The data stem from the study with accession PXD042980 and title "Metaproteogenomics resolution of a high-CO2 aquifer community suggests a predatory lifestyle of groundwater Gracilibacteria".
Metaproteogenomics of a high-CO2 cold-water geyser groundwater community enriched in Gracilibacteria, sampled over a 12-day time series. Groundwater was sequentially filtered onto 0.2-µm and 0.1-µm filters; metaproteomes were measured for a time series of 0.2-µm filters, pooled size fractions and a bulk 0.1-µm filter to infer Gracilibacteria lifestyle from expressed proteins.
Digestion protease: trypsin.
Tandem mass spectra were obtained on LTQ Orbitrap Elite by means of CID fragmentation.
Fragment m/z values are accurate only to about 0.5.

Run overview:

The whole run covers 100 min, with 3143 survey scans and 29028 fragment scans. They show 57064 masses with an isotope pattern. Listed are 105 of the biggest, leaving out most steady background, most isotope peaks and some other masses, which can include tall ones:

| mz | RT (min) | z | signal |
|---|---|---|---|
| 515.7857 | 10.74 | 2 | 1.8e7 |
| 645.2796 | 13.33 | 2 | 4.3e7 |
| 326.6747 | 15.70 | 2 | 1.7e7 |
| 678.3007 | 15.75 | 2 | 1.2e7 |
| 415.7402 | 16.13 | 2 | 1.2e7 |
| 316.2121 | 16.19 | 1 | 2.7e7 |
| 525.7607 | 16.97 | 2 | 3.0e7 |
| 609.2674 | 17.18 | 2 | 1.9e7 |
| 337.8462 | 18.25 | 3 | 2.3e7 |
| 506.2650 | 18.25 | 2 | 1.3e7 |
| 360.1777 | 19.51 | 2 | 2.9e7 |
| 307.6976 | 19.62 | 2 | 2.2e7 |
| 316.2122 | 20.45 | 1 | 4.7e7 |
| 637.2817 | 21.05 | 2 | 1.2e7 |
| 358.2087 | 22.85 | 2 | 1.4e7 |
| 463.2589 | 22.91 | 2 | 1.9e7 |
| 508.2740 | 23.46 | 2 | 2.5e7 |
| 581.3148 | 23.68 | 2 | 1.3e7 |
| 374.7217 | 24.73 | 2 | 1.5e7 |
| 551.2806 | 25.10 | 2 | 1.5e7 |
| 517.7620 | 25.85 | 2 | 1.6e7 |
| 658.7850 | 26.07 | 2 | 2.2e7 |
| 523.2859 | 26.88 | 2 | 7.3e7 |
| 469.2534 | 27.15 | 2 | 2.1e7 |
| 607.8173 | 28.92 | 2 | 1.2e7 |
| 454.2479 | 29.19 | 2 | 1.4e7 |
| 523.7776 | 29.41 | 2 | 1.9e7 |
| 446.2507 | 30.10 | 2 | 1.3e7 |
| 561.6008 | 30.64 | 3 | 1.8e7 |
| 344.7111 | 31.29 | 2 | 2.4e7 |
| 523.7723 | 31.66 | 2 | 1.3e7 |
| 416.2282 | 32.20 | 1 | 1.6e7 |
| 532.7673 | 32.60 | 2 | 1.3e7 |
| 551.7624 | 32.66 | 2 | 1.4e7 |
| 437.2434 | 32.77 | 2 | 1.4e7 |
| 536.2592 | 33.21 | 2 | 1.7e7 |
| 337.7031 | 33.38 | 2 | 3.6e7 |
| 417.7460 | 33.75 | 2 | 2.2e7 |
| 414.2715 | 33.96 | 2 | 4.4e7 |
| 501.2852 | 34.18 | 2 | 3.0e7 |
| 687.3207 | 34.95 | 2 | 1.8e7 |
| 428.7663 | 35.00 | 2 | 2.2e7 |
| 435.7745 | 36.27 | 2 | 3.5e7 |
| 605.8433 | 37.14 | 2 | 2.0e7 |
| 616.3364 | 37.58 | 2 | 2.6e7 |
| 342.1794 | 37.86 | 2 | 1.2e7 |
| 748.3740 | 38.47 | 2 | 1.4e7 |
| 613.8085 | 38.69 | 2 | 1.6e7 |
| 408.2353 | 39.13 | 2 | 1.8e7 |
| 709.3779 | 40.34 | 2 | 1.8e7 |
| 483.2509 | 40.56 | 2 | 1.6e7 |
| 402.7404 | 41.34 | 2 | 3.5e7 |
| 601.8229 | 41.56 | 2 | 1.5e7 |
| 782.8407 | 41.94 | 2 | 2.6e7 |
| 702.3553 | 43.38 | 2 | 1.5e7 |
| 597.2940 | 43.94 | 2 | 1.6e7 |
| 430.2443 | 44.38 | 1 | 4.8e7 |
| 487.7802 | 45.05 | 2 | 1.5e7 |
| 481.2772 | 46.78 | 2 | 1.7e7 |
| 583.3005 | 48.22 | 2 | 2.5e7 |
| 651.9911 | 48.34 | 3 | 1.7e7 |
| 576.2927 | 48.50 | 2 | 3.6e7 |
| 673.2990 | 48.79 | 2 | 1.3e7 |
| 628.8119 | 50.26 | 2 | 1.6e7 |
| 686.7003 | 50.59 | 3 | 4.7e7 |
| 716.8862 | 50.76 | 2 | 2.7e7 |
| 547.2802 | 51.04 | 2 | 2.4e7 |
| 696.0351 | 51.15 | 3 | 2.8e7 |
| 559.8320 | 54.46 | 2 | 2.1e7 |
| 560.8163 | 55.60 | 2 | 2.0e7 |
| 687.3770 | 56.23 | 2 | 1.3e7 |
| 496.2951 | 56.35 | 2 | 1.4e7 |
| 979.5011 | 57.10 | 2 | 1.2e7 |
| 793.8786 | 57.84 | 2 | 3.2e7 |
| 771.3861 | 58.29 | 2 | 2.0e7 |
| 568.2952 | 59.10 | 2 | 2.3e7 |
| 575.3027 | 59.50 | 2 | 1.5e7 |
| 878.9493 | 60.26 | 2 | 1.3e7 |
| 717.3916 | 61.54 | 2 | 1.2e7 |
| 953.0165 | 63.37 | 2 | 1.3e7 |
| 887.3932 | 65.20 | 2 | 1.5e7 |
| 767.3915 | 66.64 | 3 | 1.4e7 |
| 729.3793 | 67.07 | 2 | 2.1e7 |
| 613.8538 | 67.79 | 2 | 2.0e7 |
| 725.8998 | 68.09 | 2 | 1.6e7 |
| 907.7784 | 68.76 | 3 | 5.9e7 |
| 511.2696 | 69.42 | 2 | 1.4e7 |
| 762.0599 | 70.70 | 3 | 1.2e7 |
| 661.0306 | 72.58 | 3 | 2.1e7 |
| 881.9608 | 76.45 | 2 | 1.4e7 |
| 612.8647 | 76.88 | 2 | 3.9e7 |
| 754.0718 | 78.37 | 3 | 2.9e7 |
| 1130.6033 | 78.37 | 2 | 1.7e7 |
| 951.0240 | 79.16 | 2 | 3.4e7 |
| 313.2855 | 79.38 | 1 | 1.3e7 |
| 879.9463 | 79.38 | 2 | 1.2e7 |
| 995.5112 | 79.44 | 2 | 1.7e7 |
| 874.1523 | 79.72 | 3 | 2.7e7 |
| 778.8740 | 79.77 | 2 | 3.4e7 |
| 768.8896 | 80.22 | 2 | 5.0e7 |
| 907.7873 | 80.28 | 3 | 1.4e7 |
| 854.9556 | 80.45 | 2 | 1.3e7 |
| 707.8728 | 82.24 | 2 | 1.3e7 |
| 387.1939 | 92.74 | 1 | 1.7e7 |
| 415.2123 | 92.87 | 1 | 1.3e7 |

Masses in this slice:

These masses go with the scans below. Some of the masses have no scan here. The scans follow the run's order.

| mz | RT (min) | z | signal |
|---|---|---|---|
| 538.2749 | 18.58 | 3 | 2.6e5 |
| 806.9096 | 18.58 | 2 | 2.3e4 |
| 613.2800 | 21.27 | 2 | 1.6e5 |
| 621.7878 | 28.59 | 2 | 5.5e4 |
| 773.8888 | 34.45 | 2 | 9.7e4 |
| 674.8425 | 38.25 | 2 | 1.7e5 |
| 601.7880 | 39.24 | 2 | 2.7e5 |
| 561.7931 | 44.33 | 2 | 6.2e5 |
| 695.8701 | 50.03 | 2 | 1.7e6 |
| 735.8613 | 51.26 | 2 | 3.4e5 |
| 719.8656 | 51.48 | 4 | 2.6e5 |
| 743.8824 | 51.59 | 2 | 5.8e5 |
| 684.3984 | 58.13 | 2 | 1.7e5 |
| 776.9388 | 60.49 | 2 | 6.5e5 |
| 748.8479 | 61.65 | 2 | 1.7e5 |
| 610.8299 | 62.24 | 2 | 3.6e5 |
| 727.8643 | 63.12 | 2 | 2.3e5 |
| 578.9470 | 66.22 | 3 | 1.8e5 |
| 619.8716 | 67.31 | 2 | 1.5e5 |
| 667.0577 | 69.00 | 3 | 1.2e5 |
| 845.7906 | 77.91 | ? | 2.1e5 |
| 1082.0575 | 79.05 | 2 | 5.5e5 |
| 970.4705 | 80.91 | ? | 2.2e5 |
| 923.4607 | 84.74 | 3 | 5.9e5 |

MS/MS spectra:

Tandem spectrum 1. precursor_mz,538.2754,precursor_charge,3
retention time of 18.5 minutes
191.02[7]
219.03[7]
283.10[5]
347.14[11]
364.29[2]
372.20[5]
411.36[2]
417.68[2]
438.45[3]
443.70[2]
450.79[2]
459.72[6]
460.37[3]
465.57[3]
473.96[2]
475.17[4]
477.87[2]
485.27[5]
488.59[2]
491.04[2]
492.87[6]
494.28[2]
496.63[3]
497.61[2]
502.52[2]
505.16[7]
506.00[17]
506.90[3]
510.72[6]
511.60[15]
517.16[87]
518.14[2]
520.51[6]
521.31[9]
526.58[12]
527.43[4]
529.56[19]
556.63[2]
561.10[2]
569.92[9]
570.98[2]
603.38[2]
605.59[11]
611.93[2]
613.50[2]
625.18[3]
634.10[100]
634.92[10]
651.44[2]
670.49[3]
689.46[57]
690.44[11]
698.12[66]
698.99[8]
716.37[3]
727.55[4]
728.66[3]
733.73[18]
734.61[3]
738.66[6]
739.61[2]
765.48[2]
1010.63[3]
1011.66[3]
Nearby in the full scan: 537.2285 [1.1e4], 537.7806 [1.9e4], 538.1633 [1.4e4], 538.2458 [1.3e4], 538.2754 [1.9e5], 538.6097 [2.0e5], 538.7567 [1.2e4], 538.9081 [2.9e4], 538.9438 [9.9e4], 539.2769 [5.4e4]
Peak labels: 372.20 is y4+ | 485.27 is y5+ +L | 727.55 is y8+ +GGQ | 364.29 is y8++ | 1010.63 is y11+ +PGE | 506.00 is y11++ | 569.92 is y12++ +K | 605.59 is y13++ +A | 634.10 is y14++ +G | 698.12 is y15++ +Q | 219.03 is b2+ +M(+15.99)A | 347.14 is b3+ +Q | 475.17 is b5+ +GA | 603.38 is b6+ +K | 191.02 is a2+ | 733.73 is y16++ or b16++
Best hit: M(+15.99)AQGAKPGEGGQLPGAK (0.99)

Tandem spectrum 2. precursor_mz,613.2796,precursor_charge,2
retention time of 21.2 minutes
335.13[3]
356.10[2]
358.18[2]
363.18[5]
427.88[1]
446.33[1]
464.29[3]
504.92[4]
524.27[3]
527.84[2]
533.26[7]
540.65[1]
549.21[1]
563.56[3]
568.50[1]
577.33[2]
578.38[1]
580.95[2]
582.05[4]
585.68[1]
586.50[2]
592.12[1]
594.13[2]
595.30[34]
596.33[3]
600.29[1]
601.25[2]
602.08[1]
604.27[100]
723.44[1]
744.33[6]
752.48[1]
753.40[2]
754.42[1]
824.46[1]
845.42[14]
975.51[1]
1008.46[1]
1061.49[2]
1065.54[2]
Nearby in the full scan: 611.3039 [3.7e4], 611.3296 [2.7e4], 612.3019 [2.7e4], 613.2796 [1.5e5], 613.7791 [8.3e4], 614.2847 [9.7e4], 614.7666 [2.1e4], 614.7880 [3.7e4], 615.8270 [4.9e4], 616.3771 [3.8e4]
Peak labels: no ion series assigned
Best hit: unidentified

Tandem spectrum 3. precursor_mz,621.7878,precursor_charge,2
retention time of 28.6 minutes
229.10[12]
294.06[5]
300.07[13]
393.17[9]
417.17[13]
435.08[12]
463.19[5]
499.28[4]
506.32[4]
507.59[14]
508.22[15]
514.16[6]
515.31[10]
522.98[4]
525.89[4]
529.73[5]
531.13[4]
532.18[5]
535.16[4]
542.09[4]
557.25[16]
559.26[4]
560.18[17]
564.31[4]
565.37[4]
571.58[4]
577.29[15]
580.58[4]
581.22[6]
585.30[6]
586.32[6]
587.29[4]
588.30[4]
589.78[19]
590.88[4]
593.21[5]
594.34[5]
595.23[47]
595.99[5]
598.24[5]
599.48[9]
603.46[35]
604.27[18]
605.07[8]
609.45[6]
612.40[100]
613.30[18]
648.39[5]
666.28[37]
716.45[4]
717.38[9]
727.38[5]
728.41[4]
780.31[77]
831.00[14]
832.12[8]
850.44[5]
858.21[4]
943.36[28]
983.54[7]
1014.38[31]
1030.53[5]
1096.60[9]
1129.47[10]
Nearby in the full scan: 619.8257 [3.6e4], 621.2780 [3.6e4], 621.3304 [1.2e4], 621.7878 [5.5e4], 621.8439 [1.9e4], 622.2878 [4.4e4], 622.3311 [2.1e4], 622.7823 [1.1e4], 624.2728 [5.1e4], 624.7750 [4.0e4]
Peak labels: 294.06 is y2+ +M(+15.99)K | 393.17 is y3+ +V | 508.22 is y4+ +D | 595.23 is y5+ +S | 666.28 is y6+ +A | 780.31 is y7+ +N | 943.36 is y8+ +Y | 1014.38 is y9+ +A | 507.59 is y9++ | 1129.47 is y10+ +D | 565.37 is y10++ | 229.10 is b2+ +ID | 300.07 is b3+ +A | 463.19 is b4+ +Y | 577.29 is b5+ +N | 850.44 is b8+ +ASD | 559.26 is b5-H2O+ | 560.18 is b5-NH3+ | 717.38 is b7-H2O+ | 612.40 is parent-H2O++
Best hit: IDAYNASDVM(+15.99)K (0.99)

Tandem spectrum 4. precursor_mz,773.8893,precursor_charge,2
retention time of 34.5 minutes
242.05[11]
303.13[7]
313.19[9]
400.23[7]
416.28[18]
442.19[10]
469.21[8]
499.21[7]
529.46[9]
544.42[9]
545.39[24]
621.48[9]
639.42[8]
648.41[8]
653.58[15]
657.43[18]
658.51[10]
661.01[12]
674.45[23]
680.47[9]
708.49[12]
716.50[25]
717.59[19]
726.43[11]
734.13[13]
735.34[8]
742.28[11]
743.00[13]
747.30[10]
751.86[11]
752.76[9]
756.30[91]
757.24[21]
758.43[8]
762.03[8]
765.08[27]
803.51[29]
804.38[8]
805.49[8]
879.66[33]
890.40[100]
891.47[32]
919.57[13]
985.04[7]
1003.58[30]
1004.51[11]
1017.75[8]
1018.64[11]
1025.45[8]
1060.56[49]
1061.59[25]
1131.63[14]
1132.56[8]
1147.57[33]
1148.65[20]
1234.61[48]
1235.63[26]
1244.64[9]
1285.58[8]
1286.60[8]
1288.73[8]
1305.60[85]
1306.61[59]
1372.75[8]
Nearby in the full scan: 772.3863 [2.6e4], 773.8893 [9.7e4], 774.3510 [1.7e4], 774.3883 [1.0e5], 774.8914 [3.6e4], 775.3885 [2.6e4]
Peak labels: 303.13 is y2+ +QR | 416.28 is y3+ +I | 545.39 is y4+ +E | 674.45 is y5+ +E | 803.51 is y6+ +E | 890.40 is y7+ +S | 1003.58 is y8+ +L | 1060.56 is y9+ +G | 1147.57 is y10+ +S | 1234.61 is y11+ +S | 1305.60 is y12+ +A | 653.58 is y12++ | 242.05 is b2+ +IQ | 313.19 is b3+ +A | 400.23 is b4+ +S | 544.42 is b6+ +SG | 657.43 is b7+ +L | 1131.63 is b11+ | 1244.64 is b12+ +I | 1372.75 is b13+ +Q | 469.21 is b5-H2O+ | 639.42 is b7-H2O+ | 726.43 is b8-H2O+ | 765.08 is parent-H2O++ | 658.51 is b7+ isotope | 804.38 is y6+ isotope | 891.47 is y7+ isotope | 1004.51 is y8+ isotope | 1061.59 is y9+ isotope | 1132.56 is b11+ isotope | 1148.65 is y10+ isotope | 1235.63 is y11+ isotope | 1306.61 is y12+ isotope
Best hit: IQASSGLSEEEIQR (0.99)

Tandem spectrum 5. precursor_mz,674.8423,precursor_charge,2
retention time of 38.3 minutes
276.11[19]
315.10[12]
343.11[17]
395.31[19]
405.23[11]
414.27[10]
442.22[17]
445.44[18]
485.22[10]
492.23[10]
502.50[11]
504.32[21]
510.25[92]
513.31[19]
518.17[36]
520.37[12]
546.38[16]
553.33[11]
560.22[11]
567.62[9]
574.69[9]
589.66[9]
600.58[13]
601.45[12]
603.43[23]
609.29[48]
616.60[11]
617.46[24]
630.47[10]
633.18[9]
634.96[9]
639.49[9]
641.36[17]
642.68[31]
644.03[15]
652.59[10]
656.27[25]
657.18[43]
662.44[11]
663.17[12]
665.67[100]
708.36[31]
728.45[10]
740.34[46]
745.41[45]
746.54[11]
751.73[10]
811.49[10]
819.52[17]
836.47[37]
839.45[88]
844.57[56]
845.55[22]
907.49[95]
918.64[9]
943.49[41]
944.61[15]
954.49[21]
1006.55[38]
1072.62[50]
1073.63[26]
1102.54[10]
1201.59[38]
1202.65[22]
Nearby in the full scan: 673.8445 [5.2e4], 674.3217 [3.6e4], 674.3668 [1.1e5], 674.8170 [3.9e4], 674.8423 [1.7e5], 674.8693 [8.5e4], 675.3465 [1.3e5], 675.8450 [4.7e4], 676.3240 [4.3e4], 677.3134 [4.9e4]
Peak labels: 395.31 is y3+ +TM(+15.99)K | 510.25 is y4+ +D | 609.29 is y5+ +V | 708.36 is y6+ +V | 836.47 is y7+ +Q | 907.49 is y8+ +A | 1006.55 is y9+ +V | 553.33 is y10++ +V | 343.11 is b4+ | 442.22 is b5+ +V | 513.31 is b6+ +A | 641.36 is b7+ +Q | 740.34 is b8+ +V | 839.45 is b9+ +V | 954.49 is b10+ +D | 276.11 is y2-H2O+ | 492.23 is y4-H2O+ | 315.10 is a4+ | 414.27 is a5+ | 811.49 is a9+ | 665.67 is parent-H2O++
Best hit: GGEVVAQVVDTM(+15.99)K (0.99)

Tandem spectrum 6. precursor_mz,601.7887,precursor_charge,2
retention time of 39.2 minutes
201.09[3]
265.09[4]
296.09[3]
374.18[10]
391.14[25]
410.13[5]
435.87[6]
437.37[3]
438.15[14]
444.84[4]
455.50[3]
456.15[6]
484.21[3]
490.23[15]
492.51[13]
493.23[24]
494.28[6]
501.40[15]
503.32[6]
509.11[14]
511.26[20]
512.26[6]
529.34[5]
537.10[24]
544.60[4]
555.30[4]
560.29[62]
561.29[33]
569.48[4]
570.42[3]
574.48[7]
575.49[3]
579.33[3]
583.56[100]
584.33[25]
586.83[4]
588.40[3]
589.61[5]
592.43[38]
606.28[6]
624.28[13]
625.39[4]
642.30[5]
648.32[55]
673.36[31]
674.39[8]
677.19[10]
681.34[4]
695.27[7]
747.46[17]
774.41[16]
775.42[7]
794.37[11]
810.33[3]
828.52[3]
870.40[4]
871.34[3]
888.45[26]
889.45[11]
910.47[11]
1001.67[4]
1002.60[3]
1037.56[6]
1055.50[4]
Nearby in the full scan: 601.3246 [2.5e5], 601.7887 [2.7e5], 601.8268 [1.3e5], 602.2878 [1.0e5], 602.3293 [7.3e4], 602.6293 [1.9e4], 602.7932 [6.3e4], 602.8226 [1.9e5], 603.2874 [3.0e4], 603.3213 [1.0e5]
Peak labels: 391.14 is y3+ +TDR | 490.23 is y4+ +V | 561.29 is y5+ +A | 648.32 is y6+ +S | 747.46 is y7+ +V | 910.47 is y8+ +Y | 456.15 is b3+ +EYY | 555.30 is b4+ +V | 642.30 is b5+ +S | 1055.50 is y9-H2O+ | 438.15 is b3-H2O+ | 624.28 is b5-H2O+ | 695.27 is b6-H2O+ | 794.37 is b7-H2O+ | 265.09 is a2+ | 374.18 is y3-NH3+ or y7++ | 537.10 is b4-H2O+ or y9++ | 592.43 is parent-H2O++ | 625.39 is b5-H2O+ isotope
Best hit: EYYVSAVTDR (0.99)

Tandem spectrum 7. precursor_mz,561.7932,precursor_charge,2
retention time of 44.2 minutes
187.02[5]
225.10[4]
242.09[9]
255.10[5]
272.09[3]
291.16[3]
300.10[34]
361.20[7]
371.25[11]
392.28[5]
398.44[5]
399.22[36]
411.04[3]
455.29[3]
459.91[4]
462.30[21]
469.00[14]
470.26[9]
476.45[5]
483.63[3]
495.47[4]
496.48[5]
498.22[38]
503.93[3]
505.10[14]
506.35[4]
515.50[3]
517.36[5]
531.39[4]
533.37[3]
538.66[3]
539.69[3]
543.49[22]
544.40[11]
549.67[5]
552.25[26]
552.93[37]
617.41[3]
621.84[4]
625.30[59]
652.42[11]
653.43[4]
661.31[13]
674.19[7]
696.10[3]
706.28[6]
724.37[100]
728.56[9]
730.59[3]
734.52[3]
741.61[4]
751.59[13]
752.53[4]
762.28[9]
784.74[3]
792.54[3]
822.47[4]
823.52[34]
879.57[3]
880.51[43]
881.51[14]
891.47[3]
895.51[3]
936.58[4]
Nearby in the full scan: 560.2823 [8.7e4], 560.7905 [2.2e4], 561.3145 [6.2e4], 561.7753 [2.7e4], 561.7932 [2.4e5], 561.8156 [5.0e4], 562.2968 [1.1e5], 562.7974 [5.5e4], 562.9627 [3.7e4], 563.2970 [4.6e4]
Peak labels: 361.20 is y3+ +EGR | 462.30 is y4+ +T | 625.30 is y5+ +Y | 724.37 is y6+ +V | 823.52 is y7+ +V | 936.58 is y8+ +L | 469.00 is y8++ | 187.02 is b2+ +DA | 300.10 is b3+ +L | 399.22 is b4+ +V | 498.22 is b5+ +V | 661.31 is b6+ +Y | 762.28 is b7+ +T | 891.47 is b8+ +E | 706.28 is y6-H2O+ | 272.09 is a3+ | 371.25 is a4+ | 470.26 is a5+ | 552.93 is parent-H2O++
Best hit: DALVVYTEGR (0.99)

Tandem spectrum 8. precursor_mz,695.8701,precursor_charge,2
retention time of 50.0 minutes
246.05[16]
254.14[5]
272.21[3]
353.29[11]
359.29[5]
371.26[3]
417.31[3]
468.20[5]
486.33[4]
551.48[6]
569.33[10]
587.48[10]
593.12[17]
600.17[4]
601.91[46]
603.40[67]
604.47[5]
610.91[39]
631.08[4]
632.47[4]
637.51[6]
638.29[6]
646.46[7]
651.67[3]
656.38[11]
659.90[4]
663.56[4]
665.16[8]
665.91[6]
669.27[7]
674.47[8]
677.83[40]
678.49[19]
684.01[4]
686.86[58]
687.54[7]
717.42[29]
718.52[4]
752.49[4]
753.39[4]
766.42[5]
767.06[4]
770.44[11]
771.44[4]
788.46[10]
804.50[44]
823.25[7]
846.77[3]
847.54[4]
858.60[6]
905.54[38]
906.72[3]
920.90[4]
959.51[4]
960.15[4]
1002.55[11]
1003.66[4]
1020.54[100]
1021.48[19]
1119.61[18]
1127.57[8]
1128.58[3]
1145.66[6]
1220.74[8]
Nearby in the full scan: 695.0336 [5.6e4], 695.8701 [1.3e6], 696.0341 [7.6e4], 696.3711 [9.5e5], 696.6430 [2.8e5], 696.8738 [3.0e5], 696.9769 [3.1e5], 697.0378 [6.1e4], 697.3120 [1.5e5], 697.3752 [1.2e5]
Peak labels: 246.05 is y2+ +AR | 359.29 is y3+ +I | 603.40 is y5+ +PF | 717.42 is y6+ +N | 804.50 is y7+ +S | 905.54 is y8+ +T | 1020.54 is y9+ +D | 1119.61 is y10+ +V | 1220.74 is y11+ +T | 610.91 is y11++ | 272.21 is b3+ +VAT | 371.26 is b4+ +V | 486.33 is b5+ +D | 587.48 is b6+ +T | 674.47 is b7+ +S | 788.46 is b8+ +N | 1145.66 is b11+ +PFI | 1002.55 is y9-H2O+ | 601.91 is y11-H2O++ | 254.14 is b3-H2O+ | 353.29 is b4-H2O+ | 569.33 is b6-H2O+ | 656.38 is b7-H2O+ | 770.44 is b8-H2O+ | 1127.57 is b11-H2O+ | 686.86 is parent-H2O++ | 604.47 is y5+ isotope | 718.52 is y6+ isotope | 906.72 is y8+ isotope | 1003.66 is y9-H2O+ isotope | 1021.48 is y9+ isotope
Best hit: VATVDTSNPFIAR (0.99)

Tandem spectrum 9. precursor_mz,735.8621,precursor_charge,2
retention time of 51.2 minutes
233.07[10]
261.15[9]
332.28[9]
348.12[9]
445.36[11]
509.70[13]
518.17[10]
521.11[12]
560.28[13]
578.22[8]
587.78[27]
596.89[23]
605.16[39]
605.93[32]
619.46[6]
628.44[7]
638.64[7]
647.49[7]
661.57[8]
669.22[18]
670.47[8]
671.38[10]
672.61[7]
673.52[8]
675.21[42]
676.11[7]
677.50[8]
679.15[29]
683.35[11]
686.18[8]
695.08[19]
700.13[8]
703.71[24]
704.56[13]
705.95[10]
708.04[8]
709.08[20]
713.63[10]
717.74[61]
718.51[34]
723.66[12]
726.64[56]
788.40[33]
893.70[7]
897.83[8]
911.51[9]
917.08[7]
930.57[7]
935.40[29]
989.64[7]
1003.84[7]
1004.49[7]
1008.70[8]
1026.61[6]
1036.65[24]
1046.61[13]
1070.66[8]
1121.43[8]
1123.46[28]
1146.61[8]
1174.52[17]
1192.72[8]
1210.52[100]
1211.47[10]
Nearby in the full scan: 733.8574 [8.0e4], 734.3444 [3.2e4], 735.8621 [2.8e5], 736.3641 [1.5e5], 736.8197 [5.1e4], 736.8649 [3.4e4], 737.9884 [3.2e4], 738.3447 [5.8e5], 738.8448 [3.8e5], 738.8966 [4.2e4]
Peak labels: 332.28 is y4+ | 445.36 is y5+ +L | 560.28 is y6+ +D | 675.21 is y7+ +D | 788.40 is y8+ +I | 935.40 is y9+ +M(+15.99) | 1123.46 is y11+ +ST | 1210.52 is y12+ +S | 348.12 is b3+ +LFS | 683.35 is b6+ +STM(+15.99) | 911.51 is b8+ +ID | 670.47 is y13-H2O++ | 518.17 is b5-H2O+ | 1121.43 is b10-H2O+ | 233.07 is a2+ | 261.15 is y3+ or b2+ | 726.64 is parent-H2O++ | 676.11 is y7+ isotope | 1211.47 is y12+ isotope
Best hit: LFSSTM(+15.99)IDDLAGGK (0.99)

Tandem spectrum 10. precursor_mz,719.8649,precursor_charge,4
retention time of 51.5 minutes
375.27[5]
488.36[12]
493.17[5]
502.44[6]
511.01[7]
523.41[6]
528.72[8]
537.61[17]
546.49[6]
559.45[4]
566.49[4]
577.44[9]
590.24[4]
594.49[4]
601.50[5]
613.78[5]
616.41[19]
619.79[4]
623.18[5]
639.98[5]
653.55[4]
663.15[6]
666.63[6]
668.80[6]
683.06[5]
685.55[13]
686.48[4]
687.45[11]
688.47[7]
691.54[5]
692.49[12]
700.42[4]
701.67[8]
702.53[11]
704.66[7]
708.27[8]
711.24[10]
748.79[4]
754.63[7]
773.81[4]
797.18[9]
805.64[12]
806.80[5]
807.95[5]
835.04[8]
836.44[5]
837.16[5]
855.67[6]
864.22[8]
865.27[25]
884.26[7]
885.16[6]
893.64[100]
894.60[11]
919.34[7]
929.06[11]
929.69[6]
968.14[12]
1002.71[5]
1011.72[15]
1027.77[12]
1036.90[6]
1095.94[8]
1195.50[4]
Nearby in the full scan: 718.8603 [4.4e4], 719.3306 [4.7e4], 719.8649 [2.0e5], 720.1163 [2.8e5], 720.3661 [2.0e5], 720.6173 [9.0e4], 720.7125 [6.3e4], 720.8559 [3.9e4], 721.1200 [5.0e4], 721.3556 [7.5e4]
Peak labels: 375.27 is y3+ +SLR | 488.36 is y4+ +I | 559.45 is y5+ +A | 616.41 is y6+ +G | 687.45 is y7+ +A | 855.67 is y9+ +PA | 836.44 is y17++ | 893.64 is y19++ +GG | 929.06 is y20++ +A | 692.49 is b7+ | 968.14 is b20++ | 1011.72 is b21++ +S | 797.18 is b26+++ | 835.04 is b27+++ +I | 1027.77 is y22-H2O++
Best hit: NLGHGNVINTAGGGSYGHIDSPAAGAISLR (0.99)

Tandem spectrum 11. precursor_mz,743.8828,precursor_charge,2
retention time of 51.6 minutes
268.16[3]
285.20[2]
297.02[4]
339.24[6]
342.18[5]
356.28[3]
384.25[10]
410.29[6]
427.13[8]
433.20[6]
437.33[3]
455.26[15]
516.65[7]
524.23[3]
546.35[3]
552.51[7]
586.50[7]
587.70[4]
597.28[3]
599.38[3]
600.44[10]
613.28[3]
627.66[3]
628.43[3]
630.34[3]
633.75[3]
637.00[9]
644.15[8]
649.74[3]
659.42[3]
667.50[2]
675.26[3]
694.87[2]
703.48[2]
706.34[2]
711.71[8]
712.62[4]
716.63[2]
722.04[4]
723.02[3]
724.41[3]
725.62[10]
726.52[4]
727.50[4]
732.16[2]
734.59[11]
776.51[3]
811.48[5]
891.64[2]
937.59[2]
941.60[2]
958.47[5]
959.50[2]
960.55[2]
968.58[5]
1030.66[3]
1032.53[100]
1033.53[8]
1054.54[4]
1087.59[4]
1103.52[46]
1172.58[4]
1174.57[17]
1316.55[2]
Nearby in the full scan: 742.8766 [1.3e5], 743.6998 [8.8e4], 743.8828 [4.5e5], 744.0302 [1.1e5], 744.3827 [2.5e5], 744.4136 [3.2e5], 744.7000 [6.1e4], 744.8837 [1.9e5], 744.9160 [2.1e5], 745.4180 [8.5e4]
Peak labels: 433.20 is y3+ +EER | 546.35 is y4+ +I | 659.42 is y5+ +I | 1032.53 is y8+ +PM(+15.99)E | 1103.52 is y9+ +A | 1174.57 is y10+ +A | 644.15 is y11++ +L | 384.25 is b5+ | 455.26 is b6+ +A | 941.60 is b10+ | 1054.54 is b11+ +I | 437.33 is b6-H2O+ | 285.20 is a4+ | 356.28 is a5+ | 734.59 is parent-H2O++ | 1033.53 is y8+ isotope
Best hit: AGALAAPM(+15.99)EIIEER (0.99)

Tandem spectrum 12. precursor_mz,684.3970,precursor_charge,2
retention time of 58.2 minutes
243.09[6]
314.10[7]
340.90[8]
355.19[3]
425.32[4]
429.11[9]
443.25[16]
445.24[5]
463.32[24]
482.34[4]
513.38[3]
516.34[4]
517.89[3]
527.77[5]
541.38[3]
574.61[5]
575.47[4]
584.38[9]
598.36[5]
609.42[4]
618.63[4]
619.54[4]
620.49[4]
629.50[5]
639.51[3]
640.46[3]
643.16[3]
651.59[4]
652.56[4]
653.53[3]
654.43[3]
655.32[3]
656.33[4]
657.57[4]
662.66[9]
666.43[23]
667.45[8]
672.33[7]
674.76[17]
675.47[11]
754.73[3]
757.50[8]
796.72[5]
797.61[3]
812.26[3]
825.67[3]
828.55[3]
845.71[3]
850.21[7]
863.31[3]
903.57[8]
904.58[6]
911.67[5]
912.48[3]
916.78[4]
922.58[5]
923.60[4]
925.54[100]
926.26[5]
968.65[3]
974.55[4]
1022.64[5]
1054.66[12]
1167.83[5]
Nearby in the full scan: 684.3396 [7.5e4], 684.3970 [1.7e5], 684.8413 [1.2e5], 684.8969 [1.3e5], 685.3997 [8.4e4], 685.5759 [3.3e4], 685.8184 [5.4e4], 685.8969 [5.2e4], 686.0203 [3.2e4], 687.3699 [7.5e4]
Peak labels: 445.24 is y5+ | 516.34 is y6+ +A | 629.50 is y7+ +L | 757.50 is y9+ +GA | 828.55 is y10+ +A | 925.54 is y11+ +P | 463.32 is y11++ | 1054.66 is y12+ +E | 1167.83 is y13+ +L | 584.38 is y13++ | 314.10 is b3+ +SIL | 443.25 is b4+ +E | 1022.64 is b11+ | 425.32 is b4-H2O+ | 675.47 is parent-H2O++
Best hit: SILEPAGALAVAGAK (0.99)

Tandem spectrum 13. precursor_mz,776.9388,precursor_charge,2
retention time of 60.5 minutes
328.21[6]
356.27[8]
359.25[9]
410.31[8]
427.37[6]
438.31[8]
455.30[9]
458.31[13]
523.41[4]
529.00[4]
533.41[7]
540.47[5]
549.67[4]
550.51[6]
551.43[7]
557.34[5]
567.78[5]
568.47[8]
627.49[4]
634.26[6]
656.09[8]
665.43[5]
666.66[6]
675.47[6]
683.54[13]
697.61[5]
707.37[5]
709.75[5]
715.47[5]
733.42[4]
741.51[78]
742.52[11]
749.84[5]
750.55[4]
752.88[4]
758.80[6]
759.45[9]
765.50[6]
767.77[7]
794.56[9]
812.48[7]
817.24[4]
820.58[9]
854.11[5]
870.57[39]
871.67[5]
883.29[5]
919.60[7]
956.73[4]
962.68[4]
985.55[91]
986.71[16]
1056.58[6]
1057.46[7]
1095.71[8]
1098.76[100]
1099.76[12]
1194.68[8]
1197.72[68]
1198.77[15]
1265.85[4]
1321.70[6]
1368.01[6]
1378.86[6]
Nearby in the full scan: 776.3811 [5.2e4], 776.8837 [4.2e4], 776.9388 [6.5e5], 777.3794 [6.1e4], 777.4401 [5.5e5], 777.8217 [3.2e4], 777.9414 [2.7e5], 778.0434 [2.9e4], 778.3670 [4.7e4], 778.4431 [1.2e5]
Peak labels: 359.25 is y3+ +AIR | 458.31 is y4+ +V | 557.34 is y5+ +V | 741.51 is y7+ +PS | 870.57 is y8+ +E | 985.55 is y9+ +N(+0.98) | 1098.76 is y10+ +L | 1197.72 is y11+ +V | 656.09 is y12++ +I | 356.27 is b4+ | 455.30 is b5+ +V | 568.47 is b6+ +L | 683.54 is b7+ +N(+0.98) | 812.48 is b8+ +E | 1095.71 is b11+ +PSV | 1194.68 is b12+ +V | 1265.85 is b13+ +A | 1378.86 is b14+ +I | 627.49 is y6-NH3+ | 438.31 is b5-NH3+ | 551.43 is b6-NH3+ | 665.43 is b7-H2O+ | 794.56 is b8-H2O+ | 328.21 is a4+ | 742.52 is y7+ isotope | 871.67 is y8+ isotope | 986.71 is y9+ isotope | 1099.76 is y10+ isotope | 1198.77 is y11+ isotope
Best hit: GQGIVLN(+0.98)EPSVVAIR (0.99)

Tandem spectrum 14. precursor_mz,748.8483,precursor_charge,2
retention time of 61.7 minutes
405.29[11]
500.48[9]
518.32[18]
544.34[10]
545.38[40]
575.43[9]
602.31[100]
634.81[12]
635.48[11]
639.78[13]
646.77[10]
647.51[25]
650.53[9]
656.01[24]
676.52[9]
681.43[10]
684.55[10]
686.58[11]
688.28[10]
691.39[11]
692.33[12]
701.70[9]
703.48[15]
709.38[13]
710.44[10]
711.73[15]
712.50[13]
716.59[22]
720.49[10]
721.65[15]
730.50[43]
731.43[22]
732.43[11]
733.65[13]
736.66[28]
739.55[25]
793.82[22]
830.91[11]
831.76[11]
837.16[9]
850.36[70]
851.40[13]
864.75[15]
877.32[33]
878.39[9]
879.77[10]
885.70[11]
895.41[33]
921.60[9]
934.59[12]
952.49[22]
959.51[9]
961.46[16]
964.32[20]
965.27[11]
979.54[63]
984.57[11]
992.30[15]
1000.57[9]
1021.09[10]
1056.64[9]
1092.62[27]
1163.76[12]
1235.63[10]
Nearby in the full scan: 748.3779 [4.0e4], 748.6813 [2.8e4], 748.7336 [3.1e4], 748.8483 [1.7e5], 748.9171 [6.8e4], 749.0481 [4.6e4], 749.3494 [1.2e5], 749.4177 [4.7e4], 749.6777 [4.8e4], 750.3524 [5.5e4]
Peak labels: 545.38 is y5+ | 602.31 is y6+ +G | 850.36 is y8+ +TF | 979.54 is y9+ +E | 1092.62 is y10+ +L | 1163.76 is y11+ +A | 656.01 is y12++ +F | 405.29 is b4+ | 518.32 is b5+ +L | 895.41 is b8+ +ETF | 952.49 is b9+ +G | 1235.63 is b12+ +PDA | 961.46 is y9-H2O+ | 851.40 is y8+ isotope
Best hit: ADFALETFGPDADK (0.99)

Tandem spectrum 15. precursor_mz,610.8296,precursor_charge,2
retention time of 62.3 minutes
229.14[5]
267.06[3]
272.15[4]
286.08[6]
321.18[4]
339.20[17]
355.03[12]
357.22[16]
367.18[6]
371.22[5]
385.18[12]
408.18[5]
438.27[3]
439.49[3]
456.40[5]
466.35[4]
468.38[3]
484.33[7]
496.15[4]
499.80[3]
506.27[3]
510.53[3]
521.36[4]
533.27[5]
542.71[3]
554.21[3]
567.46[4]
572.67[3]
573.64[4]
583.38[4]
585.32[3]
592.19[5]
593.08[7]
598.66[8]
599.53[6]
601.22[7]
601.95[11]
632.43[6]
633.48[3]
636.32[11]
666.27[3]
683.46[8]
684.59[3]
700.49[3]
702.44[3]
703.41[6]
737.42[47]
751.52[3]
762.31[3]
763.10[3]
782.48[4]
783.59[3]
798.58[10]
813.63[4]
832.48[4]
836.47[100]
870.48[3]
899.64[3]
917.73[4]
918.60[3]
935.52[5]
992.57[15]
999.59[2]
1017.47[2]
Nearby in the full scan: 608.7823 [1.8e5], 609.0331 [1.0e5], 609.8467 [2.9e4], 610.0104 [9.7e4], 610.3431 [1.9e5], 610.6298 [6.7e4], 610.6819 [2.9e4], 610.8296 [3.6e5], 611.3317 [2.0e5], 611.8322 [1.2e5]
Peak labels: 408.18 is y4+ | 521.36 is y5+ +L | 636.32 is y6+ +D | 737.42 is y7+ +T | 836.47 is y8+ +V | 935.52 is y9+ +V | 992.57 is y10+ +G | 229.14 is b2+ +LD | 286.08 is b3+ +G | 385.18 is b4+ +V | 484.33 is b5+ +V | 585.32 is b6+ +T | 700.49 is b7+ +D | 870.48 is b9+ +LG | 1017.47 is b10+ +F | 367.18 is b4-H2O+ | 466.35 is b5-H2O+ | 999.59 is b10-H2O+ | 357.22 is a4+ | 601.95 is parent-H2O++
Best hit: LDGVVTDLGFGK (0.99)

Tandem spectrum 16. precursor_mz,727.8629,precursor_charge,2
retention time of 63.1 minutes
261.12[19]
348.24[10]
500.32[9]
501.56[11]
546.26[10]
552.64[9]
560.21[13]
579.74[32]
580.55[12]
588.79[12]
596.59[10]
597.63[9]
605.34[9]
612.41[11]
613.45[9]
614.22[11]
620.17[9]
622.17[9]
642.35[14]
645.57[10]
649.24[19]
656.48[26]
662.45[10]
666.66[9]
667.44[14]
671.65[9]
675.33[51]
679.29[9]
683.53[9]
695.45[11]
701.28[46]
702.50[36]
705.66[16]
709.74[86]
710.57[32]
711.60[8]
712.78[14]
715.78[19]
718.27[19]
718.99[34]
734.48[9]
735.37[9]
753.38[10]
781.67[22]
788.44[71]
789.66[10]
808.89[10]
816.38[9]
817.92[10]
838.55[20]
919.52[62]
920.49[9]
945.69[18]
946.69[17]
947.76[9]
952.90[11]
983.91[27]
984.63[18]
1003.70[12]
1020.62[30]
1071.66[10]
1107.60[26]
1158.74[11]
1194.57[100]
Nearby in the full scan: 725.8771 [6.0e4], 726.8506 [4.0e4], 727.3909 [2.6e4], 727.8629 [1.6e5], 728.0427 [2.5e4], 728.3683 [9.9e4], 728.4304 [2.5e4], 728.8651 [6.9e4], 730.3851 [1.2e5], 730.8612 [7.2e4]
Against scan 9, the neutral mass is about 16.00 Da lighter. Shared peaks include scan 9's b3+, y6+, y7+ and y8+. Moved by the same mass: scan 9's b6+ to 667.44, y9+ to 919.52, y11+ to 1107.60, y12+ to 1194.57.
Peak labels: 560.21 is y6+ | 675.33 is y7+ +D | 788.44 is y8+ +I | 919.52 is y9+ +M | 1020.62 is y10+ +T | 1107.60 is y11+ +S | 1194.57 is y12+ +S | 348.24 is b3+ +LFS | 667.44 is b6+ +STM | 649.24 is b6-H2O+ | 261.12 is y3+ or b2+ | 718.99 is parent-H2O++ | 920.49 is y9+ isotope
Best hit: LFSSTMIDDLAGGK (0.99)

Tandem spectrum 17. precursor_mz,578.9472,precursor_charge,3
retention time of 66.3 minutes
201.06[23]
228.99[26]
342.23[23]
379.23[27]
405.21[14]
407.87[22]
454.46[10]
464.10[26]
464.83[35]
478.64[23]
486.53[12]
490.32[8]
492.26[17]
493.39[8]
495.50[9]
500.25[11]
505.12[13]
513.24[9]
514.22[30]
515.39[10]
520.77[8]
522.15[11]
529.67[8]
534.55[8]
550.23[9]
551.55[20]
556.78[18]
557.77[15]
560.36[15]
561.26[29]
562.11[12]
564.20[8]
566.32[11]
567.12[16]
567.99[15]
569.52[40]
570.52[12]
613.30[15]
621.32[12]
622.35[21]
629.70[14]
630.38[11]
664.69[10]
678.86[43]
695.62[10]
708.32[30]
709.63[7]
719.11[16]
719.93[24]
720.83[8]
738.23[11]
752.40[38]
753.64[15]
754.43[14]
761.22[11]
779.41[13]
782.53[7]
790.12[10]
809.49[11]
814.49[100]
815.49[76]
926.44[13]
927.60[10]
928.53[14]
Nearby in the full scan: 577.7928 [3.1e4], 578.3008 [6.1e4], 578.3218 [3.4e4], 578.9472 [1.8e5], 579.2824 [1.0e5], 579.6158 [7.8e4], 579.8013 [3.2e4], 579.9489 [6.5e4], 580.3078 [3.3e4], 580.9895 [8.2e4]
Peak labels: 379.23 is y3+ +FGR | 492.26 is y4+ +L | 621.32 is y5+ +E | 708.32 is y6+ +S | 779.41 is y7+ +A | 926.44 is y8+ +F | 464.10 is y8++ | 342.23 is b3+ +M(+15.99)HG | 738.23 is b7+ | 809.49 is b8+ +A | 405.21 is b8++ | 478.64 is b9++ +F | 514.22 is b10++ +A | 622.35 is b12++ +SE | 678.86 is b13++ +L | 752.40 is b14++ +F | 490.32 is y9-H2O++ | 613.30 is y11++ or b12-H2O++ | 493.39 is y4+ isotope
Best hit: M(+15.99)HGPAEVAFASELFGR (0.99)

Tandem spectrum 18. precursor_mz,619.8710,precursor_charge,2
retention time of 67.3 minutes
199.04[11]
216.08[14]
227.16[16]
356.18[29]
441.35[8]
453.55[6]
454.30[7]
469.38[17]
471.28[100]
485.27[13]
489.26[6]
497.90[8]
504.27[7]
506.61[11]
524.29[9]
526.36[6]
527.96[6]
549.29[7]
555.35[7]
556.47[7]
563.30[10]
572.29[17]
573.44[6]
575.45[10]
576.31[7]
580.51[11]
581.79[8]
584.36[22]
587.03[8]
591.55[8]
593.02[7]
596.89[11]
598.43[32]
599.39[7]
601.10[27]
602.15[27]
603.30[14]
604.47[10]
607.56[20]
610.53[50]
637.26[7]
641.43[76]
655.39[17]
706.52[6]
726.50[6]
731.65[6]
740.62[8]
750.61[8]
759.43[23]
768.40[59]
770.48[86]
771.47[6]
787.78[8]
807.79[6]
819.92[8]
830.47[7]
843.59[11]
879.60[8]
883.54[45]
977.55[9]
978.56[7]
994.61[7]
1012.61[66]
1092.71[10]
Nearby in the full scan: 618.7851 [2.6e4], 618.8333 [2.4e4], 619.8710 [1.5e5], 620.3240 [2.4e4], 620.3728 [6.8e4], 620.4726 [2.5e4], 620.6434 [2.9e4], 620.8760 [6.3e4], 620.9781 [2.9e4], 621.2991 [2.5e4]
Peak labels: 471.28 is y4+ | 584.36 is y5+ +L | 641.43 is y6+ +G | 770.48 is y7+ +E | 883.54 is y8+ +I | 1012.61 is y9+ +E | 563.30 is y10++ +L | 227.16 is b2+ +IL | 356.18 is b3+ +E | 469.38 is b4+ +I | 598.43 is b5+ +E | 655.39 is b6+ +G | 768.40 is b7+ +L | 1092.71 is b10+ +PNL | 454.30 is y4-NH3+ | 994.61 is y9-H2O+ | 441.35 is a4+ | 610.53 is parent-H2O++ | 599.39 is b5+ isotope | 771.47 is y7+ isotope
Best hit: ILEIEGLPNLK (0.99)

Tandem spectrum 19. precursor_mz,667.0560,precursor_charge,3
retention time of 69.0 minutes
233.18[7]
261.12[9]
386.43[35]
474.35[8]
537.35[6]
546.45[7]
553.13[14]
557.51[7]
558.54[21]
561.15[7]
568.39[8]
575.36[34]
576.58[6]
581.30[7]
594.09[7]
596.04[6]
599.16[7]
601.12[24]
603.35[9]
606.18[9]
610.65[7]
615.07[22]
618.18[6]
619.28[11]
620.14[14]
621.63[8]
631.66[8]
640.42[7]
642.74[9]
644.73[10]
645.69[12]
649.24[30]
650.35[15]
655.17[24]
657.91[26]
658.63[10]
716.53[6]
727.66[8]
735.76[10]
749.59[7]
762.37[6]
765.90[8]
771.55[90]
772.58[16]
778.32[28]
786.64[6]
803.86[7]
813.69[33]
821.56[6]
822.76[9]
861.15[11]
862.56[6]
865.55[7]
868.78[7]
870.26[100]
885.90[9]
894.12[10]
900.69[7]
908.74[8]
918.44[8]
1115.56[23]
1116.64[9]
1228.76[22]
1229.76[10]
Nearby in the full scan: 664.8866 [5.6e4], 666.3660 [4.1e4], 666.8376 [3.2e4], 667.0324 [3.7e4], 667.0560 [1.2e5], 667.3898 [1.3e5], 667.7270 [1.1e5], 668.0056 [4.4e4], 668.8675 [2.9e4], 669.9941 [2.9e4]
Peak labels: 474.35 is y4+ | 575.36 is y5+ +T | 771.55 is y7+ +PV | 386.43 is y7++ | 727.66 is y13++ | 778.32 is y14++ +T | 813.69 is y15++ +A | 870.26 is y16++ +L | 618.18 is y17+++ +L | 261.12 is b2+ +FL | 546.45 is b5+ +LAT | 762.37 is b7+ +TD | 1115.56 is b10+ +PQK | 558.54 is b10++ | 1228.76 is b11+ +L | 615.07 is b11++ | 557.51 is y5-H2O+ | 233.18 is a2+ | 619.28 is y11++ or a6+ | 772.58 is y7+ isotope | 1116.64 is b10+ isotope | 1229.76 is b11+ isotope
Best hit: FLLATTDPQKLPVTVLSR (0.50); else FILATTDPQKIPVTVLSR (0.50)
The sequence fits with Ile and with Leu.

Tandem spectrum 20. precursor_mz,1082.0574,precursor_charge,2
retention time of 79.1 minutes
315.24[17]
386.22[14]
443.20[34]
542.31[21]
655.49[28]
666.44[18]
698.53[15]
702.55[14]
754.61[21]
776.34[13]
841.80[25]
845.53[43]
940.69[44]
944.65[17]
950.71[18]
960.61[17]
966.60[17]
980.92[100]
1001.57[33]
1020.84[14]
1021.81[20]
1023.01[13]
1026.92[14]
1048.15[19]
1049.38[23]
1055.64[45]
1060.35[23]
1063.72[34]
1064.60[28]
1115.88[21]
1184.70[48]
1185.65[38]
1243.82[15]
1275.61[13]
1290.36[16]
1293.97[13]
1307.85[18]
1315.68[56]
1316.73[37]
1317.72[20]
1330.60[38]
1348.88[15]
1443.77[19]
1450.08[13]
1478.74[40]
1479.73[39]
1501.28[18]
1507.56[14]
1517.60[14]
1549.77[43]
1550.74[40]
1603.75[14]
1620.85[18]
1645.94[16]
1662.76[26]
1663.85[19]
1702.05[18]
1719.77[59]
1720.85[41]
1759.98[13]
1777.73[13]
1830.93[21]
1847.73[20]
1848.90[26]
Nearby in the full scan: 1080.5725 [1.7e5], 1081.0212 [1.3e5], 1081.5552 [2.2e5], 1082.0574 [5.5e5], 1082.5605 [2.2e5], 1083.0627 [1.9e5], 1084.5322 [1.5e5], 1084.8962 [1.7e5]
Peak labels: 315.24 is y3+ +PAK | 386.22 is y4+ +A | 443.20 is y5+ +G | 542.31 is y6+ +V | 655.49 is y7+ +L | 754.61 is y8+ +V | 940.69 is y10+ +GE | 1055.64 is y11+ +D | 1184.70 is y12+ +E | 1315.68 is y13+ +M | 1478.74 is y14+ +Y | 1549.77 is y15+ +A | 1662.76 is y16+ +I | 980.92 is y19++ +PSI | 1507.56 is b14+ | 1620.85 is b15+ +L | 1719.77 is b16+ +V | 1847.73 is b18+ +GA | 666.44 is b7-H2O+ | 960.61 is b9-H2O+ | 1185.65 is y12+ isotope | 1316.73 is y13+ isotope | 1479.73 is y14+ isotope | 1550.74 is y15+ isotope | 1663.85 is y16+ isotope | 1720.85 is b16+ isotope | 1848.90 is b18+ isotope
Best hit: TTPSIIAYMEDGEVLVGAPAK as its M+1 isotope (0.99)

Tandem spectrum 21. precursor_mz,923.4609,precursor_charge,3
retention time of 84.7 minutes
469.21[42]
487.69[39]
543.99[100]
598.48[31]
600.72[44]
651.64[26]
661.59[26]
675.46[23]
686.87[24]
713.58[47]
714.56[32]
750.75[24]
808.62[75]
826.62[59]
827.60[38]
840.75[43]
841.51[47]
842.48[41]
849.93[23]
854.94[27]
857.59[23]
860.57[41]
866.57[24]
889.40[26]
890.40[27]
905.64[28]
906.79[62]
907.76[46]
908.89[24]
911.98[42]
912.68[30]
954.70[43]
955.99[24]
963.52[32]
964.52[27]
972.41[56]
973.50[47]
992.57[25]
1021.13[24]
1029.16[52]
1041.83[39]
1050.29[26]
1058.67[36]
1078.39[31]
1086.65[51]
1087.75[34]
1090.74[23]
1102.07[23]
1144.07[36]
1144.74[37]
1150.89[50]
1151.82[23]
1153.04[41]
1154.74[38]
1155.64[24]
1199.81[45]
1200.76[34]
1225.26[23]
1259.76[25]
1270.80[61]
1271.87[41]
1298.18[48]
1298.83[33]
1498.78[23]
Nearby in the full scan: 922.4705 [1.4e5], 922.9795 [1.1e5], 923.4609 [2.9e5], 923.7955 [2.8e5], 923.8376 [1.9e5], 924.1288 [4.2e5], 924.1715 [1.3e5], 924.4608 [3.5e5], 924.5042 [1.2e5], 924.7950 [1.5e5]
Peak labels: 469.21 is y3+ +FFR | 598.48 is y4+ +E | 713.58 is y5+ +D | 826.62 is y6+ +L | 1154.74 is y9+ +NDV | 1498.78 is y12+ +TNE | 1153.04 is y20++ | 675.46 is b6+ | 860.57 is b8+ +GQ | 1086.65 is b10+ +LI | 1199.81 is b11+ +L | 1270.80 is b12+ +A | 686.87 is b13++ +T | 972.41 is b18++ | 1150.89 is b21++ +LDE | 827.60 is y6+ isotope | 1087.75 is b10+ isotope | 1155.64 is y9+ isotope | 1200.76 is b11+ isotope | 1271.87 is b12+ isotope
Best hit: M(+15.99)M(+15.99)GLPIGQLILATNENDVLDEFFR (0.99)

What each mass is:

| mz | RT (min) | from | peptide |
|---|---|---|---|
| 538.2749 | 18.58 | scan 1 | M(+15.99)AQGAKPGEGGQLPGAK |
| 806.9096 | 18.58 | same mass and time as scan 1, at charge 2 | M(+15.99)AQGAKPGEGGQLPGAK |
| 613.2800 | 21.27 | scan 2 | unknown |
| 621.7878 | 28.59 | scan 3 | IDAYNASDVM(+15.99)K |
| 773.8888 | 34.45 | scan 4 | IQASSGLSEEEIQR |
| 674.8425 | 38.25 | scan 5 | GGEVVAQVVDTM(+15.99)K |
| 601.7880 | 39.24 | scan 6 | EYYVSAVTDR |
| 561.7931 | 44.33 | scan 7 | DALVVYTEGR |
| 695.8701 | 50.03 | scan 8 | VATVDTSNPFIAR |
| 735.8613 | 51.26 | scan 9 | LFSSTM(+15.99)IDDLAGGK |
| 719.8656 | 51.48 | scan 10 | NLGHGNVINTAGGGSYGHIDSPAAGAISLR |
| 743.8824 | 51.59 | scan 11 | AGALAAPM(+15.99)EIIEER |
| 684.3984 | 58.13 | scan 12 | SILEPAGALAVAGAK |
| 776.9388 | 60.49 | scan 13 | GQGIVLN(+0.98)EPSVVAIR |
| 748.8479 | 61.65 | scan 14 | ADFALETFGPDADK |
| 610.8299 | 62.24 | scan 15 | LDGVVTDLGFGK |
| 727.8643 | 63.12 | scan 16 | LFSSTMIDDLAGGK |
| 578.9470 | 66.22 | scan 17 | M(+15.99)HGPAEVAFASELFGR |
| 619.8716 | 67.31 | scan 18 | ILEIEGLPNLK |
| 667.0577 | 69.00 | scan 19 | FLLATTDPQKLPVTVLSR (I or L uncertain) |
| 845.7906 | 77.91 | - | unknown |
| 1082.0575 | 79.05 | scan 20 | TTPSIIAYMEDGEVLVGAPAK as its M+1 isotope |
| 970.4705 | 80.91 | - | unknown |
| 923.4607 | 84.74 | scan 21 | M(+15.99)M(+15.99)GLPIGQLILATNENDVLDEFFR |